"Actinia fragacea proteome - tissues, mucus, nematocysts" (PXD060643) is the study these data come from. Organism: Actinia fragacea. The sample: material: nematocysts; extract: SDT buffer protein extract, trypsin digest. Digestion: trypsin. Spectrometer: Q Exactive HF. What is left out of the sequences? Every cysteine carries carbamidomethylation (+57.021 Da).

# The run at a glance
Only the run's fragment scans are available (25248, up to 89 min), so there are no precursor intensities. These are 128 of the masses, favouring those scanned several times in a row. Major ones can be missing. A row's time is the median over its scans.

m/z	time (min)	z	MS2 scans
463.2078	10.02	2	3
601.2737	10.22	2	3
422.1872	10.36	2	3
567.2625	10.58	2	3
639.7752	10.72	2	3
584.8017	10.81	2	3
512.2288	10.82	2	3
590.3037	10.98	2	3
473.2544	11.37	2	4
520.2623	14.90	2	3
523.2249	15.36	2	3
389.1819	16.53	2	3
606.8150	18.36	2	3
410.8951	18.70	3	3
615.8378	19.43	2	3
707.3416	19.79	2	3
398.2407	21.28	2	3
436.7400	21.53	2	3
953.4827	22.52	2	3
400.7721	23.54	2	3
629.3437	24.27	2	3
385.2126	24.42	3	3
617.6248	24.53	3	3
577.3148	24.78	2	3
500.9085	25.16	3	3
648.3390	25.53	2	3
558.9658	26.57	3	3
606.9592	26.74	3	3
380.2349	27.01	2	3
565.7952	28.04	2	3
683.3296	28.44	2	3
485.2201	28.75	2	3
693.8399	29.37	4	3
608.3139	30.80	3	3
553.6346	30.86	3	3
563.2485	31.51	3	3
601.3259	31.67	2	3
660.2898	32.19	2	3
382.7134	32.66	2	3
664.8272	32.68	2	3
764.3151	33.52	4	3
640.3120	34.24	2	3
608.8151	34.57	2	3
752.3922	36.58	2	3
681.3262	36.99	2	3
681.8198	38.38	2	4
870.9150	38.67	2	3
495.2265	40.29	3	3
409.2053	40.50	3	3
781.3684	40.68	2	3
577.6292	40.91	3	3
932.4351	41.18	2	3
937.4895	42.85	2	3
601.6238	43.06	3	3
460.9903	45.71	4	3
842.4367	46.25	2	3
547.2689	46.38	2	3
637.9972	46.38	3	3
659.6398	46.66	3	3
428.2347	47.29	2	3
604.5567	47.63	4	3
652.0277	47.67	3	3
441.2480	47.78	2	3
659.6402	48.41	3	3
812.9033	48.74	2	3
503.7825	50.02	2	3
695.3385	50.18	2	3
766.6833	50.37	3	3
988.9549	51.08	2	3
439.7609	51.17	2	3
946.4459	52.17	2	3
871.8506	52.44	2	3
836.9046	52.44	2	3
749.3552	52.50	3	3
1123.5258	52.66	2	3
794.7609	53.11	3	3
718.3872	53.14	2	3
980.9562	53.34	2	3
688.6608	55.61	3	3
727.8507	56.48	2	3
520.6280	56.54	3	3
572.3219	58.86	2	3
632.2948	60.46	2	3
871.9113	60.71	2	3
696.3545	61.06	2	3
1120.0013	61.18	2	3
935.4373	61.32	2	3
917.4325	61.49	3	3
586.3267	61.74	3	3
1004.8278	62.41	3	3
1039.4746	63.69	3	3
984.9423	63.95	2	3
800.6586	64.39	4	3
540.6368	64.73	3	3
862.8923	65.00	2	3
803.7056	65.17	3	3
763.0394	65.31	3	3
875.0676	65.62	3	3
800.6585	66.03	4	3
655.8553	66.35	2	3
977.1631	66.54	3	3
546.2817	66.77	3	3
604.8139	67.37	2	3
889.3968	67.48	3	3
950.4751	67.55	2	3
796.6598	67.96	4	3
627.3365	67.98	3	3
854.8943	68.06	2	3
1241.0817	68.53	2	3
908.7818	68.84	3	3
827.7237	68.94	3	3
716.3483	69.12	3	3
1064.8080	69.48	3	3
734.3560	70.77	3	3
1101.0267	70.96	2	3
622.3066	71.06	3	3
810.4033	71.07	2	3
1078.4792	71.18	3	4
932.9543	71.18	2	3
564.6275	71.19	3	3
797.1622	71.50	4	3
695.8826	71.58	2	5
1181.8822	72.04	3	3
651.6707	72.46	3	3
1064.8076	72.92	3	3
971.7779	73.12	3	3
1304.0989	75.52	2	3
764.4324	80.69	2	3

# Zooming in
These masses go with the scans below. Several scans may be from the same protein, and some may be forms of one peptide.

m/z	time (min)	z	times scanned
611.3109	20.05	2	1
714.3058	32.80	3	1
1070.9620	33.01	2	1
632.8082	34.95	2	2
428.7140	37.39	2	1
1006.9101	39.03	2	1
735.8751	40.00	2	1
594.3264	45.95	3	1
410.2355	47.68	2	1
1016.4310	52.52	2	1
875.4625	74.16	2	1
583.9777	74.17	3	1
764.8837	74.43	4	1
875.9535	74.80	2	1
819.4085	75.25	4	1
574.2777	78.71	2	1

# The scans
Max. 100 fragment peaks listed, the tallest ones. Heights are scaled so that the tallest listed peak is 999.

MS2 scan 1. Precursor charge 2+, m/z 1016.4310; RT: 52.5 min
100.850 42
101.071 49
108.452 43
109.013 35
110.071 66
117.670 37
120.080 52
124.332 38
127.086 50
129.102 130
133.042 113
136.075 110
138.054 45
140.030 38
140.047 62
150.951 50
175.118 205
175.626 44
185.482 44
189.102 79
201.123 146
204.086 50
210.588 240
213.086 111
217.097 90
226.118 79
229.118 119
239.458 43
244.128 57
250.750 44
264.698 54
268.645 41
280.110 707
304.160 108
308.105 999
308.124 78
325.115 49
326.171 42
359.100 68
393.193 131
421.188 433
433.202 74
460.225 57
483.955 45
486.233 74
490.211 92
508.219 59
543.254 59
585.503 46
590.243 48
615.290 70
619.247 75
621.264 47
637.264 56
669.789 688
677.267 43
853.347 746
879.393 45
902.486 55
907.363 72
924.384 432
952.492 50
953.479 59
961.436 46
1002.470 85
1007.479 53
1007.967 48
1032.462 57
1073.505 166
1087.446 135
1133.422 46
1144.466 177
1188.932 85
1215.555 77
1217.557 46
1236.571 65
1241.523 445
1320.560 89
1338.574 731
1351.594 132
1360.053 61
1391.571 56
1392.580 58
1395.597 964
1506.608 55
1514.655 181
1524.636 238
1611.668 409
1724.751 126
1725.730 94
Peak annotations:
y1 +R 175.118
y2 +E 304.160
y3 +E 433.202
y6 +PYC 853.347
y7 +A 924.384
y8 +Y 1087.446
y9 +G 1144.466
y10 +P 1241.523
y10++ 621.264
y11 +P 1338.574
y11++ 669.789
y12 +G 1395.597
y13 +E 1524.636
y14 +S 1611.668
y15 +I 1724.751
b2 +CF 308.105
b3 +I 421.188
b4 +S 508.219
b5 +E 637.264
y7-NH3 907.363
y11-H2O 1320.560
b4-H2O 490.211
b5-H2O 619.247
a1 133.042
a2 280.110
a3 393.193
internal-IS 201.123
internal-PPGYA 486.233
imm. F 120.080
imm. Y 136.075
Peptide: CFISEGPPGYAPYCEER
Confidence: 0.99
Source protein: Unconventional myosin-VIIa-like (LOC116295229, A0A6P8HR51, Actinia tenebrosa)

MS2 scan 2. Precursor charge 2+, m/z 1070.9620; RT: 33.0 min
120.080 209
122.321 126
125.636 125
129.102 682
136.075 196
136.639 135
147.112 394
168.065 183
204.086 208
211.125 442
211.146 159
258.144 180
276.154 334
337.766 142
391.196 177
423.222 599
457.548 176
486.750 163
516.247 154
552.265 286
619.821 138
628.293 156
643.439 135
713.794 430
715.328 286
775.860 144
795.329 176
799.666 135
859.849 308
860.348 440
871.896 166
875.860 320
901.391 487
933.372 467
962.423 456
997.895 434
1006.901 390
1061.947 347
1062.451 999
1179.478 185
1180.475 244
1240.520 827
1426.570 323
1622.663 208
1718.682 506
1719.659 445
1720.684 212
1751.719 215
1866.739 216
Peak annotations:
y1 +K 147.112
y2 +E 276.154
y3 +F 423.222
y4 +E 552.265
y5 +Y 715.328
y7 +GE 901.391
y9 +YD 1179.478
y14++ 875.860
y16++ +FD 1006.901
b3 +KFD 391.196
b8 962.423
b10 +YD 1240.520
b12 +GE 1426.570
b12++ 713.794
b13++ +Y 795.329
b14 +E 1718.682
b14++ 859.849
b15++ +F 933.372
b16++ +E 997.895
y1-H2O 129.102
y2-H2O 258.144
p-H2O++ 1061.947
p-NH3++ 1062.451
imm. F 120.080
imm. Y 136.075
b14++ 13C 860.348
y9 13C 1180.475
Peptide: KFDEGRNDYDGEYEFEK
Confidence: 0.99
Source protein: Protein disulfide-isomerase (LOC116295368, A0A6P8I2E5, Actinia tenebrosa)

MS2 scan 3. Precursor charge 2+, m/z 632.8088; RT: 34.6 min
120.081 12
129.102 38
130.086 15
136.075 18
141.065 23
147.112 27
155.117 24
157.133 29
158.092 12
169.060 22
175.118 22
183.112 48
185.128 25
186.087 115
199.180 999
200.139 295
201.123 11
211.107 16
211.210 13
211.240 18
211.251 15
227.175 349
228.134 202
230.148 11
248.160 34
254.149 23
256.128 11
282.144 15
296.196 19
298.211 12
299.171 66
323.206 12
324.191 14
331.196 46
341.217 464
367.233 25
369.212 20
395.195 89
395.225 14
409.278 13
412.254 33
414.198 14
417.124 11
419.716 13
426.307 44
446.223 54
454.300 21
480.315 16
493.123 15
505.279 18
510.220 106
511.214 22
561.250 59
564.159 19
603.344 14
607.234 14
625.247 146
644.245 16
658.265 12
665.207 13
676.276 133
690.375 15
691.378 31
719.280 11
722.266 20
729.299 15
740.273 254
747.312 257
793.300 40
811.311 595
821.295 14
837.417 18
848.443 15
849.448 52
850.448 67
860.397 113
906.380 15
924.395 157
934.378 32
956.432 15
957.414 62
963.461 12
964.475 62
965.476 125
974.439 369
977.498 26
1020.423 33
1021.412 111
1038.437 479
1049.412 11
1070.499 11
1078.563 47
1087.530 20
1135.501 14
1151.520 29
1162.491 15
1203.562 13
Peak annotations:
y1 +K 147.112
y2 +T 248.160
y3 +M(+15.99) 395.195
y4 +D 510.220
y5 +D 625.247
y6 +D 740.273
y7 +A 811.311
y8 +L 924.395
y9 +N 1038.437
y10 +I 1151.520
b2 +LI 227.175
b3 +N 341.217
b4 +L 454.300
y1-H2O 129.102
y1-NH3 130.086
y2-H2O 230.148
y3-CH4SO 331.196
y4-CH4SO 446.223
y5-CH4SO 561.250
y5-H2O 607.234
y6-CH4SO 676.276
y6-H2O 722.266
y7-CH4SO 747.312
y7-H2O 793.300
y8-CH4SO 860.397
y8-H2O 906.380
y9-CH4SO 974.439
y9-H2O 1020.423
y9-NH3 1021.412
y9-NH3++ 511.214
b3-H2O 323.206
b3-NH3 324.191
a2 199.180
a4 426.307
internal-LA-CO 157.133
internal-LA 185.128
internal-IN-CO 200.139
internal-IN 228.134
internal-NLA 299.171
internal-INLA 412.254
internal-NLAD 414.198
internal-ADDD 417.124
internal-DDDM(+15.99) 493.123
Peptide: LINLADDDM(+15.99)TK
Confidence: 0.99
Source protein: Protein disulfide-isomerase (LOC116295368, A0A6P8I2E5, Actinia tenebrosa)

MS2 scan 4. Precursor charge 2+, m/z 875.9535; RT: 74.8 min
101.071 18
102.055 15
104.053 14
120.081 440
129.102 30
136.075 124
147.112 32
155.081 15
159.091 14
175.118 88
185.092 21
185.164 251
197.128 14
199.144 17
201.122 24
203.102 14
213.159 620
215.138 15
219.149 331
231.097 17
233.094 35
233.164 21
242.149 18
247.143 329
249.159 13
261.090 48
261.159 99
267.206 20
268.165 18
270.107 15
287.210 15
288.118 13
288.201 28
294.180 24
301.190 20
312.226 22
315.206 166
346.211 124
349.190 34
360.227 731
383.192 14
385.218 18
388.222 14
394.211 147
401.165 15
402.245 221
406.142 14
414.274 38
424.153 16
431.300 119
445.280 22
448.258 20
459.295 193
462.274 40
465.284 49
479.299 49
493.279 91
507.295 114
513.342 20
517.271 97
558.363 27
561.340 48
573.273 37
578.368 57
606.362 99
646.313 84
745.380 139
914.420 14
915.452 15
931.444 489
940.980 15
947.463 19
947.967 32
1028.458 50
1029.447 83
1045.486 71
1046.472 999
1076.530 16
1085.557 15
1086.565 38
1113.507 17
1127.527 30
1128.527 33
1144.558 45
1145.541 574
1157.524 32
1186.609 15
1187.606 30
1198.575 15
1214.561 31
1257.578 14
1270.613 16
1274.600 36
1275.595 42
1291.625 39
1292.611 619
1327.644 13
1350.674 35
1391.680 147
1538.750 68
Peak annotations:
y1 +R 175.118
y2 +L 288.201
y3 +N 402.245
y4 +D 517.271
y5 +E 646.313
y6 +V 745.380
y8 +GE 931.444
y9 +N(+0.98) 1046.472
y10 +V 1145.541
y10++ 573.273
y11 +F 1292.611
y12 +V 1391.680
y13 +F 1538.750
b2 +VL 213.159
b3 +F 360.227
b4 +V 459.295
b5 +F 606.362
y3-NH3 385.218
y8-NH3 914.420
y9-H2O 1028.458
y9-NH3 1029.447
y10-H2O 1127.527
y11-H2O 1274.600
a2 185.164
a4 431.300
a5 578.368
internal-FV-CO 219.149
internal-LF-CO 233.164
internal-FV 247.143
internal-LF 261.159
internal-VFV 346.211
internal-FVF 394.211
internal-VN(+0.98)GE 401.165
internal-FVFV 493.279
internal-LFVF 507.295
imm. E 102.055
imm. F 120.081
y10-H2O 13C 1128.527
y11-H2O 13C 1275.595
Peptide: VLFVFVN(+0.98)GEVEDNLR
Confidence: 0.99
Source protein: Protein disulfide-isomerase (LOC116295368, A0A6P8I2E5, Actinia tenebrosa)

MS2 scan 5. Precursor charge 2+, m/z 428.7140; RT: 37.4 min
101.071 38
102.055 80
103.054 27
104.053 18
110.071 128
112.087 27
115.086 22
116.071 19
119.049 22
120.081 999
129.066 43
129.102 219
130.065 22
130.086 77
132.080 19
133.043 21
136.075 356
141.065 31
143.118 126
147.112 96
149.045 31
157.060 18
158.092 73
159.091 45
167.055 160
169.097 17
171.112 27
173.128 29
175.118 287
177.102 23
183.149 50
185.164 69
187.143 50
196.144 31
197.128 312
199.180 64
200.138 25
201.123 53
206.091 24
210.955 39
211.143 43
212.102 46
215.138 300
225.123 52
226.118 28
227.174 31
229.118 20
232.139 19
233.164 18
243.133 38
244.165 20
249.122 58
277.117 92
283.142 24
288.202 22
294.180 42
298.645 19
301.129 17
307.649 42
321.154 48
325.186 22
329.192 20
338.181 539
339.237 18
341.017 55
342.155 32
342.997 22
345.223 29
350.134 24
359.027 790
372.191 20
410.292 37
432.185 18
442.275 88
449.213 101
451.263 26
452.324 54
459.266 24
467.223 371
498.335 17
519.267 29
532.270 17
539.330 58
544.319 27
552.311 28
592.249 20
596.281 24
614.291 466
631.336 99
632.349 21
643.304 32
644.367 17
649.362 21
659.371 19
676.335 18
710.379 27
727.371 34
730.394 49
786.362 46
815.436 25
Peak annotations: nothing assigned
Peptide: no confident match

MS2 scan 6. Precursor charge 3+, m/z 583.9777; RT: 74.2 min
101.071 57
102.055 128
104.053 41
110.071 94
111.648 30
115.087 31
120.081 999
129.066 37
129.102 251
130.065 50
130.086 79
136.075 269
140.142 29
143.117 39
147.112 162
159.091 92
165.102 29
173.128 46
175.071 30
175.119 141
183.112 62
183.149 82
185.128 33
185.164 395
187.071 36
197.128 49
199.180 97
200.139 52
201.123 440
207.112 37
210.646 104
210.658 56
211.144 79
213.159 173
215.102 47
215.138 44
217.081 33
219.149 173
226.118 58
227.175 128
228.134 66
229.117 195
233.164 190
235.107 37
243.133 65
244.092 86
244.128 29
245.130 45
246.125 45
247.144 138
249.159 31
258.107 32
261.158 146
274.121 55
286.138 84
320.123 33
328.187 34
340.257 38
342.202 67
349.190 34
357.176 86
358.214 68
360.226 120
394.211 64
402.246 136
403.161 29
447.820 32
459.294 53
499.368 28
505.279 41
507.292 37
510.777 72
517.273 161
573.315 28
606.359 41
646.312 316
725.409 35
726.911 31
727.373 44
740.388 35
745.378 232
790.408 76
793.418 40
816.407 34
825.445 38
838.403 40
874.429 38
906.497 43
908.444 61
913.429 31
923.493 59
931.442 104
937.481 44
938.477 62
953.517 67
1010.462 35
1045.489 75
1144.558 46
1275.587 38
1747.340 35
Against scan 4, this peptide measures about 0.98 Da lighter. Shared peaks include that scan's b4, b5, y1, y3, y4, y5, y6 and y8. Shifted by that mass: scan 4's y9 to 1045.489, y10 to 1144.558.
Peak annotations:
y1 +R 175.119
y3 +NL 402.246
y4 +D 517.273
y5 +E 646.312
y6 +V 745.378
y7 +E 874.429
y8 +G 931.442
y9 +N 1045.489
y10 +V 1144.558
b2 +VL 213.159
b3 +F 360.226
b4 +V 459.294
b5 +F 606.359
y6-H2O 727.373
y8-H2O 913.429
a2 185.164
internal-GEV 286.138
internal-FVF 394.211
internal-LFVF 507.292
imm. E 102.055
imm. F 120.081
Peptide: VLFVFVNGEVEDNLR
Confidence: 0.99
Source protein: Protein disulfide-isomerase (LOC116295368, A0A6P8I2E5, Actinia tenebrosa)

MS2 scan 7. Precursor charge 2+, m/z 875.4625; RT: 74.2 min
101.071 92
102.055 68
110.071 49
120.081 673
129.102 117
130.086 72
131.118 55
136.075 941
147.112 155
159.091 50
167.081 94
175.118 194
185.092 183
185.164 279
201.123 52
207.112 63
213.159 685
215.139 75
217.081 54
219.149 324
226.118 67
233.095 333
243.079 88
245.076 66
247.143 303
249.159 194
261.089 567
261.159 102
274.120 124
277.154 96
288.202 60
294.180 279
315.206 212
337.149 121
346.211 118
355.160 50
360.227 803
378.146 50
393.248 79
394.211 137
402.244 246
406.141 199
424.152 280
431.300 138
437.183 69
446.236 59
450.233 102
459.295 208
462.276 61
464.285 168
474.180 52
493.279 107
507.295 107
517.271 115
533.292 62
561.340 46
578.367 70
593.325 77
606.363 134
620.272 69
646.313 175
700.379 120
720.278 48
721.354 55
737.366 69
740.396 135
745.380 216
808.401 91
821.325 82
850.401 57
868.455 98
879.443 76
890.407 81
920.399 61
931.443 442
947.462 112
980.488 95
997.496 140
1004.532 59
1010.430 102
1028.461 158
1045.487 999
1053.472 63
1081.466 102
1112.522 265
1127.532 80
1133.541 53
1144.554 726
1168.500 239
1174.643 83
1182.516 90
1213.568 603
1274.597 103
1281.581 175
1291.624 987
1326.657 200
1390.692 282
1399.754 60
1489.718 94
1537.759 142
The same neutral mass as scan 6, in a different charge state and at about the same time. The peaks in common include that scan's y1, y3, y4, y5, y6, y8, y9 and y10.
Peak annotations:
y1 +R 175.118
y2 +L 288.202
y3 +N 402.244
y4 +D 517.271
y5 +E 646.313
y6 +V 745.380
y8 +GE 931.443
y9 +N 1045.487
y10 +V 1144.554
y11 +F 1291.624
y12 +V 1390.692
y13 +F 1537.759
b2 +VL 213.159
b3 +F 360.227
b4 +V 459.295
b5 +F 606.363
y9-NH3 1028.461
y10-NH3 1127.532
y11-NH3 1274.597
a2 185.164
a4 431.300
a5 578.367
internal-ED-CO 217.081
internal-FV-CO 219.149
internal-ED 245.076
internal-FV 247.143
internal-LF 261.159
internal-VFV 346.211
internal-FVF 394.211
internal-FVFV 493.279
internal-LFVF 507.295
imm. E 102.055
imm. F 120.081
Peptide: VLFVFVNGEVEDNLR
Confidence: 0.99
Source protein: Protein disulfide-isomerase (LOC116295368, A0A6P8I2E5, Actinia tenebrosa)

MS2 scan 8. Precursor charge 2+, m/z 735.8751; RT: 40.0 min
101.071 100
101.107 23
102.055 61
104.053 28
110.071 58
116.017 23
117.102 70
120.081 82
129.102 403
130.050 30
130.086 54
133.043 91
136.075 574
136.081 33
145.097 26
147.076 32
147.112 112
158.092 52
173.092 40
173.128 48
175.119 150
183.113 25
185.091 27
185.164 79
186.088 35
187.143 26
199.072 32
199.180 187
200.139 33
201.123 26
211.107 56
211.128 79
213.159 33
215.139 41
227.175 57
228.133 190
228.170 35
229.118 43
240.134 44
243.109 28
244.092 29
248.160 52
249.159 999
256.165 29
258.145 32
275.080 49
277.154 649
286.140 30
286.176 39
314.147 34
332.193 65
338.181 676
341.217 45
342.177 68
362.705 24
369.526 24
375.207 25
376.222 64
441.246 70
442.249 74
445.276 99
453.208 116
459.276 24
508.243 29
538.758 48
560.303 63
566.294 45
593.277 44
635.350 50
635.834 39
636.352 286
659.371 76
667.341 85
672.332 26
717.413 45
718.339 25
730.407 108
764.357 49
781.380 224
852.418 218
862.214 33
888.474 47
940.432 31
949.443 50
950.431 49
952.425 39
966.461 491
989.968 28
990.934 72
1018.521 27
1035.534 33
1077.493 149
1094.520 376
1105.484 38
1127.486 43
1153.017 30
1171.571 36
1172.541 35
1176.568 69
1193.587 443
Peak annotations:
y1 +R 175.119
y2 +Y 338.181
y3 +D 453.208
y4 +L 566.294
y5 +T 667.341
y6 +N 781.380
y7 +A 852.418
y8 +N 966.461
y9 +Q 1094.520
y10 +V 1193.587
b2 +YI 277.154
b3 +V 376.222
y1-NH3 158.092
y6-NH3 764.357
y8-NH3 949.443
y9-NH3 1077.493
y9-H2O++ 538.758
y10-NH3 1176.568
b6-NH3 672.332
a2 249.159
internal-IV-CO 185.164
internal-NA 186.088
internal-TL-CO 187.143
internal-VQ-CO 200.139
internal-LD-CO 201.123
internal-IV 213.159
internal-TL 215.139
internal-VQ 228.133
internal-LD 229.118
internal-QN 243.109
internal-QNA 314.147
internal-IVQ 341.217
internal-VQN 342.177
imm. Q 101.071
imm. Y 136.075
Peptide: YIVQNANTLDYR picked at isotope +1
Confidence: 0.99
Source protein: Importin-5-like (LOC116307197, A0A6P8J111, Actinia tenebrosa)

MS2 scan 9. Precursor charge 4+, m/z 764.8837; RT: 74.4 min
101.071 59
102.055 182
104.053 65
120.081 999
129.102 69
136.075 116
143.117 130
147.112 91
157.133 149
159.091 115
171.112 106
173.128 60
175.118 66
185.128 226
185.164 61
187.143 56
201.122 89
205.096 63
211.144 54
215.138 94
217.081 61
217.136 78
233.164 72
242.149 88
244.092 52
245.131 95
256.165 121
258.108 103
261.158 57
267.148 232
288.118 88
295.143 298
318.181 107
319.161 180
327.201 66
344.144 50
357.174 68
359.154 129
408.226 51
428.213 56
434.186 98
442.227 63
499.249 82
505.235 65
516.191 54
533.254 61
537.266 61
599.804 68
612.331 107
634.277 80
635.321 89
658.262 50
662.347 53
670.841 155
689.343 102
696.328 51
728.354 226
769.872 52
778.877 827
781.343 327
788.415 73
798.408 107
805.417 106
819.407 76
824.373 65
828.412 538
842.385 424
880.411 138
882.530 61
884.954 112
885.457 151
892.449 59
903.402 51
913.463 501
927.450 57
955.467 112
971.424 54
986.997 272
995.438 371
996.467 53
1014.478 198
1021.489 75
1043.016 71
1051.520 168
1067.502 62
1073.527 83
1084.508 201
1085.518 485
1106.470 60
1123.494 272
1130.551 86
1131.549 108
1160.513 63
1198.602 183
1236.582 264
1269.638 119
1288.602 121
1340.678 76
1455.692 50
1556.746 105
Peak annotations:
y1 +K 147.112
y3 +GD 319.161
y4 +D 434.186
y5 +V 533.254
y7 +HK 798.408
y8 +E 927.450
y9 +S 1014.478
y10 +A 1085.518
y11 +I 1198.602
y11++ 599.804
y12 +A 1269.638
y12++ 635.321
y13 +A 1340.678
y13++ 670.841
y14 +D 1455.692
y14++ 728.354
y15 +T 1556.746
y15++ 778.877
y16++ +V 828.412
y17++ +L 884.954
y18++ +G 913.463
y19++ +F 986.997
y20++ +E 1051.520
b2 +LA 185.128
b3 +A 256.165
b4 +A 327.201
b5 +D 442.227
b6 +G 499.249
b7 +I 612.331
b9 +DD 842.385
b10 +I 955.467
b11 +E 1084.508
b13 +FG 1288.602
y1-H2O 129.102
y9-H2O 996.467
y10-H2O 1067.502
y15-H2O++ 769.872
y16-H2O++ 819.407
b9-H2O 824.373
a2 157.133
internal-GI-CO 143.117
internal-GI 171.112
internal-VT-CO 173.128
internal-VT 201.122
internal-FG 205.096
internal-TD 217.081
internal-ADG 244.092
internal-AAD 258.108
internal-TDA 288.118
internal-FGL 318.181
internal-IDD 344.144
internal-ADGI 357.174
internal-TDAA 359.154
imm. E 102.055
imm. F 120.081
y17++ 13C 885.457
Peptide: LAAADGIDDIEFGLVTDAAIASEHKVDGDK
Confidence: 0.99
Source protein: Protein disulfide-isomerase (LOC116295368, A0A6P8I2E5, Actinia tenebrosa)

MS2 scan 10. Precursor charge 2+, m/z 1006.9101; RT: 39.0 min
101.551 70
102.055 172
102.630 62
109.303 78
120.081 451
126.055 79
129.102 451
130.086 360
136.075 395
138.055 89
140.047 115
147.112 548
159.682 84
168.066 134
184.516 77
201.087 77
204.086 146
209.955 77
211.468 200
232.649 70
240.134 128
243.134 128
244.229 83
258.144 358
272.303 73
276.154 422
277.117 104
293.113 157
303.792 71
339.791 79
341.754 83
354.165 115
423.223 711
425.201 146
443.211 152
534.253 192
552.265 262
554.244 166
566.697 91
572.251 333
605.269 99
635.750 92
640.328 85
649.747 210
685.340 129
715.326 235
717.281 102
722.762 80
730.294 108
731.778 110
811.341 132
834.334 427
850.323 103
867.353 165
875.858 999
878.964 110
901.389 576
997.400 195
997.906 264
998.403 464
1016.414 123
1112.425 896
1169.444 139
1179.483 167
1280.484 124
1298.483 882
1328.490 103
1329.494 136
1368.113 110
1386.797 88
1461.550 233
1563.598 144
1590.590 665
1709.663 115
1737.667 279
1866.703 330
Relative to scan 2, this peptide measures about 128.10 Da lighter. Recurring here: that scan's y1, y2, y3, y4, y5, y7, y9 and y14++. Moved by the same mass, divided by the ion's charge: scan 2's b8 to 834.334 (b7 here), b10 to 1112.425 (b9 here), b12 to 1298.483 (b11 here), b12++ to 649.747 (b11++ here), b14 to 1590.590 (b13 here).
Peak annotations:
y1 +K 147.112
y2 +E 276.154
y3 +F 423.223
y4 +E 552.265
y5 +Y 715.326
y7 +GE 901.389
y8 +D 1016.414
y9 +Y 1179.483
y13++ 811.341
y14++ +E 875.858
b5 605.269
b7 +ND 834.334
b8 +Y 997.400
b9 +D 1112.425
b10 +G 1169.444
b11 +E 1298.483
b11++ 649.747
b12 +Y 1461.550
b13 +E 1590.590
b14 +F 1737.667
b15 +E 1866.703
y1-H2O 129.102
y1-NH3 130.086
y2-H2O 258.144
y4-H2O 534.253
y14-NH3++ 867.353
b11-H2O 1280.484
b12-NH3++ 722.762
a14 1709.663
p-H2O++ 997.906
p-NH3++ 998.403
internal-EF 277.117
internal-EY 293.113
imm. E 102.055
imm. F 120.081
imm. Y 136.075
Peptide: FDEGRNDYDGEYEFEK
Confidence: 0.99
Source protein: Protein disulfide-isomerase (LOC116295368, A0A6P8I2E5, Actinia tenebrosa)

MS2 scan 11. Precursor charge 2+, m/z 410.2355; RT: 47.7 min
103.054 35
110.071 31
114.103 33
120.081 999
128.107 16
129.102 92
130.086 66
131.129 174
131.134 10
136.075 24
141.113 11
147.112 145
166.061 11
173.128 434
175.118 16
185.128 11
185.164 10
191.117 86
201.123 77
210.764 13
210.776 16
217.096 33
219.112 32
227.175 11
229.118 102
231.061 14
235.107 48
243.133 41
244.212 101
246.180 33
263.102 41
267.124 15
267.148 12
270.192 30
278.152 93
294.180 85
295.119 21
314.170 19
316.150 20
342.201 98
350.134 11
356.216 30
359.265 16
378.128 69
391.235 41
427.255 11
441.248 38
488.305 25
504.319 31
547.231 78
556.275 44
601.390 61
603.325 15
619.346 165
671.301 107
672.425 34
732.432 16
Peak annotations:
y1 +K 147.112
y2 +M 278.152
y3 +L 391.235
y4 +L 504.319
y5 +D 619.346
y6 +L 732.432
b2 +SL 201.123
b3 +D 316.150
y1-H2O 129.102
y1-NH3 130.086
a2 173.128
internal-LDL 342.201
Peptide: SLDLLMK
Confidence: 0.75
Other possibilities: SLDIIMK [0.25]
The sequence fits with Ile and with Leu.
Source protein: Unconventional myosin-VIIa-like (LOC116295229, A0A6P8HR51, Actinia tenebrosa)

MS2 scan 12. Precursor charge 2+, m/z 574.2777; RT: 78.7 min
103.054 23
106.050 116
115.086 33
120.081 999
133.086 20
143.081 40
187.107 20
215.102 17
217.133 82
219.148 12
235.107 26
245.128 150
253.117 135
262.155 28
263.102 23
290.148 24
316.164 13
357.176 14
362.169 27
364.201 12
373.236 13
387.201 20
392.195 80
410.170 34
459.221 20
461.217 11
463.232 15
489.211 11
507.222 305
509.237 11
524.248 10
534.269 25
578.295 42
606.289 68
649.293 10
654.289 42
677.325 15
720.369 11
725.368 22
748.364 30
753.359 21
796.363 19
Peak annotations:
y1 +S 106.050
y2 +F 253.117
b2 +AA 143.081
b3 +F 290.148
b4 +P 387.201
b5 +F 534.269
b7 +FD 796.363
y2-H2O 235.107
a2 115.086
a3 262.155
internal-DV-CO 187.107
internal-DV 215.102
internal-FP-CO 217.133
internal-FP 245.128
internal-FD 263.102
internal-AFP 316.164
internal-FDV 362.169
internal-FPF 392.195
internal-FFD 410.170
internal-AFPF 463.232
internal-PFFD 507.222
internal-FFDV 509.237
internal-PFFDV 606.289
internal-PFFDVF 753.359
imm. F 120.081
Peptide: AAFPFFDVFS
Confidence: 0.99
Source protein: LanC-like protein 3 (LOC116287395, A0A6P8HBQ8, Actinia tenebrosa)

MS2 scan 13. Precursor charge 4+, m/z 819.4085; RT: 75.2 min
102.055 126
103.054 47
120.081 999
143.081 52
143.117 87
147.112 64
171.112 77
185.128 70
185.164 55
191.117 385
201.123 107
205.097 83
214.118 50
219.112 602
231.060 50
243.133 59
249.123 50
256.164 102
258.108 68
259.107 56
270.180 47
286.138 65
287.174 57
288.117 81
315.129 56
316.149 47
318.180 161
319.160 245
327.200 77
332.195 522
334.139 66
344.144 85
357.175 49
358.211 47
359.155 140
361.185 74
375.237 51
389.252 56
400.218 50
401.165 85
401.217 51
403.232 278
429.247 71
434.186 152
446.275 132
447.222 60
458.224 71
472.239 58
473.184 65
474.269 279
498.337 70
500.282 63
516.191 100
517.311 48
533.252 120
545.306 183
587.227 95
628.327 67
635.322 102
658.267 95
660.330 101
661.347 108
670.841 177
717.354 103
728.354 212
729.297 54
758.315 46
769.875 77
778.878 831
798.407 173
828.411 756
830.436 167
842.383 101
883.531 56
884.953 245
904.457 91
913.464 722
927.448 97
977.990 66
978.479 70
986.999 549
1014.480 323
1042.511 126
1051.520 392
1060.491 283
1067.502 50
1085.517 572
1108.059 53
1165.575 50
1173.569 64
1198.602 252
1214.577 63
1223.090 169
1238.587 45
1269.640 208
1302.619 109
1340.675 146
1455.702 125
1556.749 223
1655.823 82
Against scan 9, this peptide measures about 218.10 Da heavier. Shared peaks include scan 9's y14++, y15, y15++, y16++, y17++, y18++, y19++ and y20++. Moved by the same mass: scan 9's b2 to 403.232 (b4 here), b3 to 474.269 (b5 here), b4 to 545.306 (b6 here), b5 to 660.330 (b7 here), b6 to 717.354 (b8 here).
Peak annotations:
y1 +K 147.112
y3 +GD 319.160
y4 +D 434.186
y5 +V 533.252
y6 +K 661.347
y7 +H 798.407
y8 +E 927.448
y9 +S 1014.480
y10 +A 1085.517
y11 +I 1198.602
y12 +A 1269.640
y12++ 635.322
y13 +A 1340.675
y13++ 670.841
y14 +D 1455.702
y14++ 728.354
y15 +T 1556.749
y15++ 778.878
y16 +V 1655.823
y16++ 828.411
y17++ +L 884.953
y18++ +G 913.464
y19++ +F 986.999
y20++ +E 1051.520
y21++ +I 1108.059
y22++ +D 1165.575
y23++ +D 1223.090
b2 +AF 219.112
b3 +L 332.195
b4 +A 403.232
b5 +A 474.269
b6 +A 545.306
b7 +D 660.330
b8 +G 717.354
b9 +I 830.436
b11 +DD 1060.491
b12 +I 1173.569
b13 +E 1302.619
y10-H2O 1067.502
y15-H2O++ 769.875
y18-H2O++ 904.457
y19-H2O++ 977.990
y19-NH3++ 978.479
y20-H2O++ 1042.511
y23-NH3++ 1214.577
a2 191.117
a4 375.237
a5 446.275
a6 517.311
internal-AA 143.081
internal-GI-CO 143.117
internal-GI 171.112
internal-LA 185.128
internal-VT 201.123
internal-FG 205.097
internal-AAA 214.118
internal-DD 231.060
internal-IE 243.133
internal-LAA 256.164
internal-AAD 258.108
internal-GLV 270.180
internal-DGI 286.138
internal-TDA 288.117
internal-AADG 315.129
internal-VTD 316.149
internal-FGL 318.180
internal-LAAA 327.200
internal-EFG 334.139
internal-IDD 344.144
internal-ADGI 357.175
internal-TDAA 359.155
internal-KVDG 400.218
internal-DGID 401.165
internal-IEFG 447.222
internal-DDIE 473.184
imm. E 102.055
imm. F 120.081
Peptide: AFLAAADGIDDIEFGLVTDAAIASEHKVDGDK
Confidence: 0.99
Source protein: Protein disulfide-isomerase (LOC116295368, A0A6P8I2E5, Actinia tenebrosa)

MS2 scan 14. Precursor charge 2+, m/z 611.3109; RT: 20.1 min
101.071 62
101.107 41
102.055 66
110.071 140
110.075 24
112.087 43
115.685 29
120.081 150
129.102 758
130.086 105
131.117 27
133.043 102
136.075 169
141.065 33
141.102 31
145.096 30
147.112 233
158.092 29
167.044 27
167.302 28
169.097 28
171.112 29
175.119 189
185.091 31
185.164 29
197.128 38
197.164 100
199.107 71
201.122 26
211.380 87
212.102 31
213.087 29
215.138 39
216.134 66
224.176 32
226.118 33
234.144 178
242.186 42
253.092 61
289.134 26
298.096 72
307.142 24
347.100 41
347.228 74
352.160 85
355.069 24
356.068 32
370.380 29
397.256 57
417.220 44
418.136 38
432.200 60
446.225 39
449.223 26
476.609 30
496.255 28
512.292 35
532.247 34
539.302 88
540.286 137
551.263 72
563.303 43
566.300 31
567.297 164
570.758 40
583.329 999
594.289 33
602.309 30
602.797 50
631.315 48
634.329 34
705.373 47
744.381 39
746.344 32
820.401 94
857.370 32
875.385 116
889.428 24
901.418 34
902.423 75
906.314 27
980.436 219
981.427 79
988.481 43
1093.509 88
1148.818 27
Peak annotations:
y1 +K 147.112
y2 +S 234.144
y3 +L 347.228
y5 +SE 563.303
y6 +A 634.329
y7 +A 705.373
y8 +D 820.401
y9 +C 980.436
y10 +I 1093.509
b2 +KI 242.186
b7 746.344
b8 +E 875.385
b9 +L 988.481
y1-H2O 129.102
y1-NH3 130.086
y2-H2O 216.134
b2-H2O 224.176
b8-H2O 857.370
a1 101.107
p-H2O++ 602.309
p-NH3++ 602.797
internal-CDA 347.100
internal-CDAA 418.136
imm. E 102.055
imm. C(cam) 133.043
Peptide: KICDAASELSK
Confidence: 0.99
Source protein: Importin-5-like (LOC116307197, A0A6P8J111, Actinia tenebrosa)

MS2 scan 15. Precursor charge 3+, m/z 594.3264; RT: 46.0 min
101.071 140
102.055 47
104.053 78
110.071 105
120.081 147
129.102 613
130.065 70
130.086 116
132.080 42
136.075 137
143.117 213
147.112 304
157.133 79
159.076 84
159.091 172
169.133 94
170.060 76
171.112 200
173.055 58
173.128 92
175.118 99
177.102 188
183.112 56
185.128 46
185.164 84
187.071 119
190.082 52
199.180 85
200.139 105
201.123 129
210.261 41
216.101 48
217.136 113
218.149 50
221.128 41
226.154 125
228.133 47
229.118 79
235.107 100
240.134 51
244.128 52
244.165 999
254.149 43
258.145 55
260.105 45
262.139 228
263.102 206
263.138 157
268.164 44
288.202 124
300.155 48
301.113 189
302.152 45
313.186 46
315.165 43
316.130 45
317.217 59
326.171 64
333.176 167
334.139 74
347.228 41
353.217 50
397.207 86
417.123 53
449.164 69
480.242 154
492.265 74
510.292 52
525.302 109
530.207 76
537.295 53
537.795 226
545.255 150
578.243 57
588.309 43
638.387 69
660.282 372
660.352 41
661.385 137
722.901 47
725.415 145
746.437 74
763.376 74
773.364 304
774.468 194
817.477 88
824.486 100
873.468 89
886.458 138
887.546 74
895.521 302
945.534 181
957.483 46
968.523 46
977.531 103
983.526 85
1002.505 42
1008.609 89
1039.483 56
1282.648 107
Peak annotations:
y1 +K 147.112
y2 +P 244.165
y5 +ADD 545.255
y6 +D 660.282
y7 +I 773.364
y9 +AI 957.483
y12 +PEV 1282.648
b2 +VA 171.112
b3 +S 258.145
b7 725.415
b8 +V 824.486
b9 +A 895.521
b10 +I 1008.609
y1-H2O 129.102
y1-NH3 130.086
y2-H2O 226.154
b3-H2O 240.134
b4-H2O 353.217
a2 143.117
internal-EVA 300.155
internal-PEV 326.171
internal-PEVA 397.207
internal-DADD 417.123
internal-PEVAI 510.292
imm. E 102.055
Peptide: VASIKPEVAIIDADDPK
Confidence: 0.99
Source protein: Importin-5-like (LOC116307197, A0A6P8J111, Actinia tenebrosa)

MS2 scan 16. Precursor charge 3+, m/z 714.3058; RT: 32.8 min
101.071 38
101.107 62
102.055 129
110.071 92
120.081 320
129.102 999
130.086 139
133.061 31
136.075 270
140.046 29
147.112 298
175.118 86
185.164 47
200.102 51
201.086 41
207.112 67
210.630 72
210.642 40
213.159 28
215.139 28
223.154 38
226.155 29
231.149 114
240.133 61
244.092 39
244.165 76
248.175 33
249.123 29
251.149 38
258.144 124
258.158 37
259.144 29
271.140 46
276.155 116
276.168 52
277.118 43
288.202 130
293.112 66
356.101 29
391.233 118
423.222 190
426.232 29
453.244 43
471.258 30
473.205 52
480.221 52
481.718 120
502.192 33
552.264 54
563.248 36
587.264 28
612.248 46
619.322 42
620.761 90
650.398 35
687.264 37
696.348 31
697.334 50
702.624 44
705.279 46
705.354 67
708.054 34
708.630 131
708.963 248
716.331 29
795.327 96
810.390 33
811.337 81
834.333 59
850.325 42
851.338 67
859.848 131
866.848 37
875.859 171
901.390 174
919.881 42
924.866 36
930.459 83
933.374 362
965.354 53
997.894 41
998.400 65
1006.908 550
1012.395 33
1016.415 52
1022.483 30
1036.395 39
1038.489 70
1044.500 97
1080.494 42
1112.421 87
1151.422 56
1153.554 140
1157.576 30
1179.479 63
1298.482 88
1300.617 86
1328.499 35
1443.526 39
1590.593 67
The same neutral mass as scan 2, at another charge and at about the same time. Recurring here: that scan's y1, y2, y3, y4, y7, y9, y14++ and y16++.
Peak annotations:
y1 +K 147.112
y2 +E 276.155
y3 +F 423.222
y4 +E 552.264
y7 +GEY 901.390
y8 +D 1016.415
y9 +Y 1179.479
y13++ 811.337
y14++ +E 875.859
y16++ +FD 1006.908
b2 +KF 276.168
b8++ 481.718
b9++ +Y 563.248
b10++ +D 620.761
b13++ +GEY 795.327
b14++ +E 859.848
b15++ +F 933.374
b16++ +E 997.894
y1-H2O 129.102
y1-NH3 130.086
y2-H2O 258.144
y8-H2O 998.400
y14-H2O++ 866.848
b2-H2O 258.158
b2-NH3 259.144
b6-NH3 716.331
b8-NH3++ 473.205
b10-NH3++ 612.248
b12-NH3++ 705.279
b14-NH3++ 851.338
b15-NH3++ 924.866
a1 101.107
a2 248.175
p-NH3+++ 708.630
internal-EF-CO 249.123
internal-EF 277.118
internal-EY 293.112
imm. E 102.055
imm. F 120.081
imm. Y 136.075
p-NH3+++ 13C 708.963
Peptide: KFDEGRNDYDGEYEFEK
Confidence: 0.99
Source protein: Protein disulfide-isomerase (LOC116295368, A0A6P8I2E5, Actinia tenebrosa)

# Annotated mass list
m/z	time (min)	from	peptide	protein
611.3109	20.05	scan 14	KICDAASELSK	Importin-5-like (A0A6P8J111)
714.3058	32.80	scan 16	KFDEGRNDYDGEYEFEK	Protein disulfide-isomerase (A0A6P8I2E5)
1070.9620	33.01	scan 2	KFDEGRNDYDGEYEFEK	Protein disulfide-isomerase (A0A6P8I2E5)
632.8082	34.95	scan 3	LINLADDDM(+15.99)TK	Protein disulfide-isomerase (A0A6P8I2E5)
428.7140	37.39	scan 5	not assigned	-
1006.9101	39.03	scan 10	FDEGRNDYDGEYEFEK	Protein disulfide-isomerase (A0A6P8I2E5)
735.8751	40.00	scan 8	YIVQNANTLDYR picked at isotope +1	Importin-5-like (A0A6P8J111)
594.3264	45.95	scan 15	VASIKPEVAIIDADDPK	Importin-5-like (A0A6P8J111)
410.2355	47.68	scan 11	SLDLLMK (I or L uncertain)	Unconventional myosin-VIIa-like (A0A6P8HR51)
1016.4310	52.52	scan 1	CFISEGPPGYAPYCEER	Unconventional myosin-VIIa-like (A0A6P8HR51)
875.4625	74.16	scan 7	VLFVFVNGEVEDNLR	Protein disulfide-isomerase (A0A6P8I2E5)
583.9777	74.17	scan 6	VLFVFVNGEVEDNLR	Protein disulfide-isomerase (A0A6P8I2E5)
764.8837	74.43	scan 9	LAAADGIDDIEFGLVTDAAIASEHKVDGDK	Protein disulfide-isomerase (A0A6P8I2E5)
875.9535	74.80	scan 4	VLFVFVN(+0.98)GEVEDNLR	Protein disulfide-isomerase (A0A6P8I2E5)
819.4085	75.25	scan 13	AFLAAADGIDDIEFGLVTDAAIASEHKVDGDK	Protein disulfide-isomerase (A0A6P8I2E5)
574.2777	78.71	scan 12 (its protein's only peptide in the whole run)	AAFPFFDVFS	LanC-like protein 3 (A0A6P8HBQ8) (rests on one peptide)

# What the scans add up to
- Scans 1 and 11: 2 peptides of Unconventional myosin-VIIa-like (LOC116295229, A0A6P8HR51, Actinia tenebrosa). These scans cover residues 616-622 and 1185-1201 of its 2158 residues.
- Scans 2, 3, 4, 6, 7, 9, 10, 13 and 16: 6 peptides of Protein disulfide-isomerase (LOC116295368, A0A6P8I2E5, Actinia tenebrosa). These scans cover residues 167-198, 204-220, 282-296 and 313-323 of its 517 residues.
- Scans 8, 14 and 15: 3 peptides of Importin-5-like (LOC116307197, A0A6P8J111, Actinia tenebrosa). These scans cover residues 109-119, 542-553 and 635-651 of its 1102 residues.